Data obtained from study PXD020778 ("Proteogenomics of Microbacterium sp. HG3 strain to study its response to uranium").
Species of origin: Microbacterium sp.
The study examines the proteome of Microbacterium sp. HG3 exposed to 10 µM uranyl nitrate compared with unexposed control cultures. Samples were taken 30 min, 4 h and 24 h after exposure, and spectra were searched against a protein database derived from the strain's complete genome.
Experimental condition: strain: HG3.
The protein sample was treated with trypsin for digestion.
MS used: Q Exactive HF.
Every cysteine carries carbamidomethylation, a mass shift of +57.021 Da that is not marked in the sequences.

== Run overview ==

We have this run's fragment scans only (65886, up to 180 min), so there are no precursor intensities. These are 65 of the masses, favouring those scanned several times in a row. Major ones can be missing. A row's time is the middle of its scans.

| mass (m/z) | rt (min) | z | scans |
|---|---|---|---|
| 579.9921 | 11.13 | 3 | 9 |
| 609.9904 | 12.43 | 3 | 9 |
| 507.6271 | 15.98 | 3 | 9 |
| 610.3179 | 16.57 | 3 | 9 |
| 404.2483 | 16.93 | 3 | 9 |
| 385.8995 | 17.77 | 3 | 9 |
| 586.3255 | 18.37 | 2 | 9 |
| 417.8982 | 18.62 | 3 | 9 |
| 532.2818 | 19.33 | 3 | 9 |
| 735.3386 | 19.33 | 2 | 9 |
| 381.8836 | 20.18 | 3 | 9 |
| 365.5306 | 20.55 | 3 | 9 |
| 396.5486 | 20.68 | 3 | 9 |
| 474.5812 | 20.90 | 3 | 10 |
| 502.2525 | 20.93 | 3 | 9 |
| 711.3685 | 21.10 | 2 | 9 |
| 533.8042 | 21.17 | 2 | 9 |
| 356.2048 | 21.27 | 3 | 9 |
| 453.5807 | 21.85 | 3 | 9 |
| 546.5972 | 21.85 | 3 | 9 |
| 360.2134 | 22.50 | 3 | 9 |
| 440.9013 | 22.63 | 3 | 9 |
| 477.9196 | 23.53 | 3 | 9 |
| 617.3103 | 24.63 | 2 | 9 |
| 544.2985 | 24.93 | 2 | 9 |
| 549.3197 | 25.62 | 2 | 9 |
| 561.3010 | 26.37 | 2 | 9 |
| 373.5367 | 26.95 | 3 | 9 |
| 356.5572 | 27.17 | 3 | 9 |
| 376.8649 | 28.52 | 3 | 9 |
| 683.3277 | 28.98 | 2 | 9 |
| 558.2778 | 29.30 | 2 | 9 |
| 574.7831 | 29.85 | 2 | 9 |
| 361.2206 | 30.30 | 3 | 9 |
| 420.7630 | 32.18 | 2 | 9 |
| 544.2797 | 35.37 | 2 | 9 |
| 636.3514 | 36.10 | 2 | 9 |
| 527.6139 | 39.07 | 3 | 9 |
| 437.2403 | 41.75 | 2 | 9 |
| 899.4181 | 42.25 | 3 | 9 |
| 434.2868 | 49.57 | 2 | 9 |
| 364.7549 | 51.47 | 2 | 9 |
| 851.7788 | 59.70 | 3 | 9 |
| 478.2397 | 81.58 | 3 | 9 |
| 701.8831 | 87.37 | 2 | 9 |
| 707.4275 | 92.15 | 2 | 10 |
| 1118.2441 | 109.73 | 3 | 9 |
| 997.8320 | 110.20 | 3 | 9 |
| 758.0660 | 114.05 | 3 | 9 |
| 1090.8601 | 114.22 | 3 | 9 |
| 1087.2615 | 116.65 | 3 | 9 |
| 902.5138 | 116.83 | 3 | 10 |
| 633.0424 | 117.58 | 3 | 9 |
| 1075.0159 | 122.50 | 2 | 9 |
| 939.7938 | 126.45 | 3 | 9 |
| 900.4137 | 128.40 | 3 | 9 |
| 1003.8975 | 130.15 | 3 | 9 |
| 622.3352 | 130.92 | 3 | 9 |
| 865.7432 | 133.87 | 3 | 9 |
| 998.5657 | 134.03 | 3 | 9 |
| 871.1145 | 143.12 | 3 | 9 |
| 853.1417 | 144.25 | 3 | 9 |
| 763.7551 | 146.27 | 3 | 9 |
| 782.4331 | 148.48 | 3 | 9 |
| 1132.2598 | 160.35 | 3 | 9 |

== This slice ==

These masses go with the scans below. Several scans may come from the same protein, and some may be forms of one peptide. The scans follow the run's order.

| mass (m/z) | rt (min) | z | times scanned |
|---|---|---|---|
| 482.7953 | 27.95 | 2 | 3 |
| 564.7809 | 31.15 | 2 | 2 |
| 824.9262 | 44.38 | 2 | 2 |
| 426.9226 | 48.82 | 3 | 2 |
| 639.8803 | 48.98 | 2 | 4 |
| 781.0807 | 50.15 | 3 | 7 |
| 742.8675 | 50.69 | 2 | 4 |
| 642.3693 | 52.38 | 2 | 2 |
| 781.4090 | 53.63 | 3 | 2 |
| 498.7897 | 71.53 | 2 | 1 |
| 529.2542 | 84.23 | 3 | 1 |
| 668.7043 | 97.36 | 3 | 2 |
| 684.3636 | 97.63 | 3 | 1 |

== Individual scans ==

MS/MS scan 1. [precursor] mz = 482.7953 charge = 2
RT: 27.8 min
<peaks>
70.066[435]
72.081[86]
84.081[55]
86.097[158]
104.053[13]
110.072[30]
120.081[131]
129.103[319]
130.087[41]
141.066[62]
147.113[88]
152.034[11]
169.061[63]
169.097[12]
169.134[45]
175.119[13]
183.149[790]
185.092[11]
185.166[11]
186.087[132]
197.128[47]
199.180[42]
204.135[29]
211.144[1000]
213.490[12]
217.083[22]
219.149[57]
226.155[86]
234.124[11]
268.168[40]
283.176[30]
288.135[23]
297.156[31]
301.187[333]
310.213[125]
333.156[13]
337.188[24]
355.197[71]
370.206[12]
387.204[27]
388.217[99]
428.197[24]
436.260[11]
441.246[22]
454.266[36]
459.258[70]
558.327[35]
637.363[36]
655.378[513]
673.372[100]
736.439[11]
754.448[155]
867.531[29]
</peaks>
Fragment assignments: imm P at 70.07, imm V at 72.08, imm K-NH3 at 84.08, imm L/I at 86.10, y1-H2O at 129.10, y1-NH3 at 130.09, y1 at 147.11, internal-VP-CO at 169.13, a2 at 183.15, internal-SP at 185.09, internal-VP at 197.13, y2 at 204.14, b2 at 211.14, internal-PVA at 268.17, y3-H2O at 283.18, y3 at 301.19, b3 at 310.21, internal-PVAS at 355.20, y4-H2O at 370.21, y4 at 388.22, y5-H2O at 441.25, y5 at 459.26, y6 at 558.33, y7-H2O at 637.36, y7 at 655.38, y8-H2O at 736.44, y8 at 754.45, y9 at 867.53
Candidate: PIVPVASPGK - 0.99

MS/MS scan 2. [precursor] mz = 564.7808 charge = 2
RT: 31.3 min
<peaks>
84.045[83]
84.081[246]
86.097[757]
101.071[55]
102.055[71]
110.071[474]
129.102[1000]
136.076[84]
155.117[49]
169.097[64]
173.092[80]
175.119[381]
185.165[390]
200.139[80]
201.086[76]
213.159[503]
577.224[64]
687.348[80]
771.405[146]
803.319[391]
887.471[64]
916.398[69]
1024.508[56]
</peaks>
Fragment assignments: imm E-H2O at 84.05, imm L/I at 86.10, imm E at 102.06, y1 at 175.12, a2 at 185.17, b2 at 213.16, y5 at 577.22, y7 at 803.32, y8 at 916.40
Candidate: IVLPEGDDDR - 0.90
Source protein: Phosphate acetyltransferase (F6W70_03485, A0AAD3X389, Microbacterium maritypicum)

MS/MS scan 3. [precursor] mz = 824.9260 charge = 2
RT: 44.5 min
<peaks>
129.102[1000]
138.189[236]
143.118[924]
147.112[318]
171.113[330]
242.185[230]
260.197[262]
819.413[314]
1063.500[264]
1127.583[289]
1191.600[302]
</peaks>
Fragment assignments: y1-H2O at 129.10, a2 at 143.12, y1 at 147.11, b2 at 171.11, y2-H2O at 242.19, y2 at 260.20, y6 at 819.41
Candidate: GISSLKNEPEWM[+15.9949]LK at M+1 - 0.70; alternatively GISSLKNEPEW[+15.9949]MLK at M+1 - 0.20

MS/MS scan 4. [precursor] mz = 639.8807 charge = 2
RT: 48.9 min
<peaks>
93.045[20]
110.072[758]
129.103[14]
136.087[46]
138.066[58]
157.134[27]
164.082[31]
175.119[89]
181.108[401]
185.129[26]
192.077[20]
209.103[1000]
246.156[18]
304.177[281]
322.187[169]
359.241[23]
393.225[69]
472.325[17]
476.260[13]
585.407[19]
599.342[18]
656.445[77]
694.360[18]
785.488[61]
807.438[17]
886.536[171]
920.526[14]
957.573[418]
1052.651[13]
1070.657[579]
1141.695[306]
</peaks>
Fragment assignments: imm H at 110.07, internal-AI-CO at 157.13, y1 at 175.12, a2 at 181.11, internal-AI at 185.13, b2 at 209.10, y2 at 246.16, b3-H2O at 304.18, b3 at 322.19, y3 at 359.24, b4 at 393.23, y4 at 472.33, b5-H2O at 476.26, y5 at 585.41, y6 at 656.45, y7 at 785.49, b8 at 807.44, y8 at 886.54, b9 at 920.53, y9 at 957.57, y10-H2O at 1052.65, y10 at 1070.66, y11 at 1141.70
Candidate: HAIATEALLLAR - 0.99

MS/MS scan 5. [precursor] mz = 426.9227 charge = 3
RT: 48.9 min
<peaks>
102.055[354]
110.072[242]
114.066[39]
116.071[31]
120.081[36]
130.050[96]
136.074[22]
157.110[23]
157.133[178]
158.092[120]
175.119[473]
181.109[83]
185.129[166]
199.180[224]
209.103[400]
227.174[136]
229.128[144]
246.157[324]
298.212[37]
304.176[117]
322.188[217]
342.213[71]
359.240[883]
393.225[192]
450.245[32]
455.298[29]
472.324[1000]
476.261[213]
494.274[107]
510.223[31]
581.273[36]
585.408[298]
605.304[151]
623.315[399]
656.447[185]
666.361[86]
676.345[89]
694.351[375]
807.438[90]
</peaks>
Same neutral mass as scan 4, in a different charge state and at about the same time. The peaks in common include scan 4's b4, b8, y1, y2, y3, y4, y5 and y6.
Fragment assignments: imm E at 102.06, imm H at 110.07, y1-H2O at 157.11, internal-AI-CO at 157.13, y1-NH3 at 158.09, y1 at 175.12, a2 at 181.11, internal-AI at 185.13, internal-LL-CO at 199.18, b2 at 209.10, internal-LL at 227.17, y2-NH3 at 229.13, y2 at 246.16, internal-ALL at 298.21, b3-H2O at 304.18, b3 at 322.19, y3-NH3 at 342.21, y3 at 359.24, b4 at 393.23, y4-NH3 at 455.30, y4 at 472.32, b5-H2O at 476.26, b5 at 494.27, y5 at 585.41, b6-H2O at 605.30, b6 at 623.32, y6 at 656.45, a7 at 666.36, b7-H2O at 676.35, b7 at 694.35, b8 at 807.44
Candidate: HAIATEALLLAR - 0.99

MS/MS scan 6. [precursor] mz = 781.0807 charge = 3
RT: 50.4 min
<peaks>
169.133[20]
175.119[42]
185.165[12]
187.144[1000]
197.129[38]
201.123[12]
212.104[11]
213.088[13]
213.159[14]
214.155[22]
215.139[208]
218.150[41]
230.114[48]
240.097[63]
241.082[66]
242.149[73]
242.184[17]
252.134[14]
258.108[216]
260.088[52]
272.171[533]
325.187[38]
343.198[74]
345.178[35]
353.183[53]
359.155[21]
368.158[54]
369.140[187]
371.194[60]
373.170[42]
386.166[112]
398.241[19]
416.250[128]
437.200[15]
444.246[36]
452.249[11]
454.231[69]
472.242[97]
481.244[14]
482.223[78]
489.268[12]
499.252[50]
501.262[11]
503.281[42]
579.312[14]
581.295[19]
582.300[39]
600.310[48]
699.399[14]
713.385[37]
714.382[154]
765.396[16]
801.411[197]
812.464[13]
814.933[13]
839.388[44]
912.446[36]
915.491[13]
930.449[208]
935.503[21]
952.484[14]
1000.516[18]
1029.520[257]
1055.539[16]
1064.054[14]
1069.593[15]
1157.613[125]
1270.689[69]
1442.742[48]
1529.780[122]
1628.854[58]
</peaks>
Fragment assignments: internal-IV-CO at 185.17, a2 at 187.14, b2-H2O at 197.13, y2-NH3 at 201.12, internal-PN at 212.10, internal-IV at 213.16, internal-LQ-CO at 214.16, b2 at 215.14, y2 at 218.15, internal-QE-CO at 230.11, internal-QE-H2O at 240.10, internal-LQ at 242.15, internal-QE at 258.11, internal-SGD at 260.09, b3-H2O at 325.19, b3 at 343.20, internal-LQE-H2O at 353.18, internal-VSGD at 359.16, internal-QEQ-H2O at 368.16, internal-LQE at 371.19, internal-SGDI at 373.17, internal-QEQ at 386.17, y4-H2O at 398.24, y4 at 416.25, a4 at 444.25, b4-H2O at 454.23, b4 at 472.24, internal-LQEQ at 499.25, y5 at 503.28, y11++ at 579.31, b6 at 713.39, y7 at 714.38, y15++ at 765.40, y8 at 801.41, b7 at 812.46, y16++ at 814.93, y9-H2O at 912.45, y9 at 930.45, y18++ at 935.50, y10 at 1029.52, y20-NH3++ at 1055.54, y20++ at 1064.05, y11 at 1157.61, y12 at 1270.69, y14 at 1442.74, y15 at 1529.78, y16 at 1628.85
Candidate: TLQEQIVSGDIKVESPNSPTAK - 0.99

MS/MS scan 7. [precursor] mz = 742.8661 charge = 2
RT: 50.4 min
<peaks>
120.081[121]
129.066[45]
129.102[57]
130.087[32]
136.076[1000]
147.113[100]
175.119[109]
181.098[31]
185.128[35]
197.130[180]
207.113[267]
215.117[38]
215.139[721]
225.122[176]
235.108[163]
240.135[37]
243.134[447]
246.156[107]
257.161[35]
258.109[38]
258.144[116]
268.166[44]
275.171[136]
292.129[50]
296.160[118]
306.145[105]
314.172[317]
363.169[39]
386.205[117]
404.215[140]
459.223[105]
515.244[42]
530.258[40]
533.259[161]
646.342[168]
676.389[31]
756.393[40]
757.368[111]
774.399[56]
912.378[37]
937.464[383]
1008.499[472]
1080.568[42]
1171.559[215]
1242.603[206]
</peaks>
Fragment assignments: y1-H2O at 129.10, y1-NH3 at 130.09, imm Y at 136.08, y1 at 147.11, internal-LA at 185.13, internal-AY-CO at 207.11, a2 at 215.14, b2-H2O at 225.12, internal-AY at 235.11, b2 at 243.13, y2-H2O at 257.16, internal-EQ at 258.11, y2-NH3 at 258.14, y2 at 275.17, internal-YQ at 292.13, b3-H2O at 296.16, internal-AYA at 306.15, b3 at 314.17, internal-AYQ at 363.17, y3-H2O at 386.21, y3 at 404.22, b4-H2O at 459.22, y4-H2O at 515.24, b5-H2O at 530.26, y4 at 533.26, y5 at 646.34, y6-H2O at 756.39, y6-NH3 at 757.37, y6 at 774.40, y7 at 937.46, y8 at 1008.50, y9 at 1171.56, y10 at 1242.60
Candidate: ELAYAYQLEEQK - 0.99

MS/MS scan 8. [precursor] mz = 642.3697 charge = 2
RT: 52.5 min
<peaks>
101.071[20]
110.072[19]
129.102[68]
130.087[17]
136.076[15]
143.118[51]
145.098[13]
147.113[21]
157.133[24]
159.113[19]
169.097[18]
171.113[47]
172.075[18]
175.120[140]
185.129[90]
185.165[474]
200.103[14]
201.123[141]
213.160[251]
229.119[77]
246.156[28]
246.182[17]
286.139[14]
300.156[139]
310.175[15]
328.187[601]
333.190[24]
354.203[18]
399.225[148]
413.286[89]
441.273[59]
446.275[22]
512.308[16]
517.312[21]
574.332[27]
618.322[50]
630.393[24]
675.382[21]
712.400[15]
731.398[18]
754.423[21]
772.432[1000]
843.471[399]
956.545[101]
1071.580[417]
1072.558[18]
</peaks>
Fragment assignments: internal-IA-CO at 157.13, internal-AP at 169.10, y1 at 175.12, internal-IA at 185.13, a2 at 185.17, internal-LS at 201.12, b2 at 213.16, internal-DI at 229.12, y2 at 246.16, internal-DIA at 300.16, b3-H2O at 310.18, b3 at 328.19, y3 at 333.19, internal-VDIA at 399.23, b4 at 441.27, y4 at 446.28, b5 at 512.31, y5 at 517.31, y6 at 574.33, y7 at 675.38, y8-H2O at 754.42, y8 at 772.43, y9 at 843.47, y11 at 1071.58
Candidate: IVDIAPTGALSAR - 0.99

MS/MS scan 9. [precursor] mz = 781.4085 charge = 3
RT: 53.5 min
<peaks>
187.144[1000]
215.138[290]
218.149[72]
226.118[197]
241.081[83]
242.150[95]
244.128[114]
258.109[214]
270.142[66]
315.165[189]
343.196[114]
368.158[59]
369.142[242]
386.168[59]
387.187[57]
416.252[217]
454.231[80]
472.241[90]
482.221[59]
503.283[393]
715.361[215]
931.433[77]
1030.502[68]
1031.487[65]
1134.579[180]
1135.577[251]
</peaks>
Against scan 6, the neutral mass is about 0.98 Da heavier. The peaks in common include that scan's b2, b3, b4, y2, y4 and y5. Moved by the same mass: scan 6's y7 to 715.36, y9 to 931.43, y10 to 1030.50.
Fragment assignments: a2 at 187.14, b2 at 215.14, y2 at 218.15, internal-VSG-H2O at 226.12, internal-LQ at 242.15, internal-VSG at 244.13, internal-QE at 258.11, internal-PTA at 270.14, b3 at 343.20, internal-QEQ-H2O at 368.16, internal-QEQ at 386.17, y4 at 416.25, b4-H2O at 454.23, b4 at 472.24, y5 at 503.28, y7 at 715.36, y9 at 931.43, y10 at 1030.50
Candidate: TLQEQIVSGDIKVESPN[+0.9840]SPTAK - 0.90

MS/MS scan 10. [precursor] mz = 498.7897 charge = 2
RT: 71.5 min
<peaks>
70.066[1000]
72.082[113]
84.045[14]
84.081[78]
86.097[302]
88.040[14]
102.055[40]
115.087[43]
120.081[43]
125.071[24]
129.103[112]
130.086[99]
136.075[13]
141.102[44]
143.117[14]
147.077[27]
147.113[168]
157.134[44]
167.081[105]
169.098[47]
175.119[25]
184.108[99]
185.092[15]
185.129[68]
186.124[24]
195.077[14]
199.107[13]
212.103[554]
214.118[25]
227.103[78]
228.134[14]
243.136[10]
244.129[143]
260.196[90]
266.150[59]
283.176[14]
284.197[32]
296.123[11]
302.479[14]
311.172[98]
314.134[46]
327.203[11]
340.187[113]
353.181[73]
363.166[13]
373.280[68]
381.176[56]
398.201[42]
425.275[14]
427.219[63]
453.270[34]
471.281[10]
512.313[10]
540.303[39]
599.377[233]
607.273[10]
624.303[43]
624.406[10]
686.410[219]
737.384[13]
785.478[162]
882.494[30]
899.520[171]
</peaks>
Fragment assignments: imm P at 70.07, imm V at 72.08, imm E-H2O at 84.05, imm L/I at 86.10, imm E at 102.06, y2 at 147.08, a2 at 157.13, b2 at 185.13, y3 at 244.13, b3 at 284.20, internal-VVQ at 327.20, internal-LEP at 340.19, b6 at 624.41
Candidate: ALVVQLEPAG - 0.50
Source protein: Endonuclease/exonuclease/phosphatase family protein (F6W70_05580, A0AAD3ZZU5, Microbacterium maritypicum), if the peptide is right

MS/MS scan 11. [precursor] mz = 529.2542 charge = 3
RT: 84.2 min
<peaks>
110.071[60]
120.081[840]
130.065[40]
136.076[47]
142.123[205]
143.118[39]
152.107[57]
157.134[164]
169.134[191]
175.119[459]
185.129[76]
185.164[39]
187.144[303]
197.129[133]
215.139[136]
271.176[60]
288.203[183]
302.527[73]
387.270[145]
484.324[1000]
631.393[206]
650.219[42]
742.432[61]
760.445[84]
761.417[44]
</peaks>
Fragment assignments: -
Candidate: no reliable match

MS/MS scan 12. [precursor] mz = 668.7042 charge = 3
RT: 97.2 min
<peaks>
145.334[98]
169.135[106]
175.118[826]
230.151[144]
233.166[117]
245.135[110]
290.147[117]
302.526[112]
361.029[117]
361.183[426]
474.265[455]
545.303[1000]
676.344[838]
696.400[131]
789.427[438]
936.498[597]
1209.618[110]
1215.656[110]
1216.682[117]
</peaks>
Fragment assignments: y1 at 175.12, b2 at 230.15, y2 at 290.15, y3 at 361.18, y4 at 474.27, y5 at 545.30, y6 at 676.34, b7 at 696.40, y7 at 789.43, y8 at 936.50, y11 at 1209.62, b12 at 1215.66
Candidate: TKPGVNVVSSVFLMALADR - 0.99
Source protein: Phosphate acetyltransferase (F6W70_03485, A0AAD3X389, Microbacterium maritypicum)

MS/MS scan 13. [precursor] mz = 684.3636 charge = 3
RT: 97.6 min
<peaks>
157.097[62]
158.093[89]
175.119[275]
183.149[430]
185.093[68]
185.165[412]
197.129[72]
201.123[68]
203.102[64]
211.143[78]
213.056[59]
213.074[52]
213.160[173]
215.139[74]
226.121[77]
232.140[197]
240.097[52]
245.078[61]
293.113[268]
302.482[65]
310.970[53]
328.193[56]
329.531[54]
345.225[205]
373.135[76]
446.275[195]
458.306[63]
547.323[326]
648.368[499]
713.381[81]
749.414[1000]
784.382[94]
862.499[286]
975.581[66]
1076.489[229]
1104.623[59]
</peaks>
Fragment assignments: y1-NH3 at 158.09, y1 at 175.12, internal-TT-H2O at 185.09, a2 at 185.17, internal-LT-H2O at 197.13, internal-TT at 203.10, b2 at 213.16, internal-LT at 215.14, y2 at 232.14, internal-DE at 245.08, internal-YE at 293.11, y3 at 345.23, internal-DEQ at 373.14, y4 at 446.28, y5 at 547.32, y6 at 648.37, y7 at 749.41, b7 at 784.38, y8 at 862.50, y9 at 975.58, b9 at 1076.49, y10 at 1104.62
Candidate: VLDEQQAYELLTTTTIGR - 0.99

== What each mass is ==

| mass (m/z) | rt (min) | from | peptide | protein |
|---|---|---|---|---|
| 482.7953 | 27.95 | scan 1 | PIVPVASPGK | - |
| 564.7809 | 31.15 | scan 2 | IVLPEGDDDR | Phosphate acetyltransferase (A0AAD3X389) |
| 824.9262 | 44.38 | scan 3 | GISSLKNEPEWM[+15.9949]LK at M+1 (site uncertain) | - |
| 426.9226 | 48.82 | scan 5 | HAIATEALLLAR | - |
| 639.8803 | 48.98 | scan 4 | HAIATEALLLAR | - |
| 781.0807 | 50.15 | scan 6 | TLQEQIVSGDIKVESPNSPTAK | - |
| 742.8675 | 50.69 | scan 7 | ELAYAYQLEEQK | - |
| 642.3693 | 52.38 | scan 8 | IVDIAPTGALSAR | - |
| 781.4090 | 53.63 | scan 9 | TLQEQIVSGDIKVESPN[+0.9840]SPTAK | - |
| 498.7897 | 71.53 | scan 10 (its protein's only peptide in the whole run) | ALVVQLEPAG (uncertain) | Endonuclease/exonuclease/phosphatase family protein (A0AAD3ZZU5), if the peptide is right (rests on one peptide) |
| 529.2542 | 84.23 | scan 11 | no label | - |
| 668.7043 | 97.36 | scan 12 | TKPGVNVVSSVFLMALADR | Phosphate acetyltransferase (A0AAD3X389) |
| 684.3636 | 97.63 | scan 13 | VLDEQQAYELLTTTTIGR | - |

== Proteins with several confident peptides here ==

- Scans 2 and 12: 2 peptides of Phosphate acetyltransferase (F6W70_03485, A0AAD3X389, Microbacterium maritypicum). These scans cover residues 396-405 and 520-538 of its 710 residues.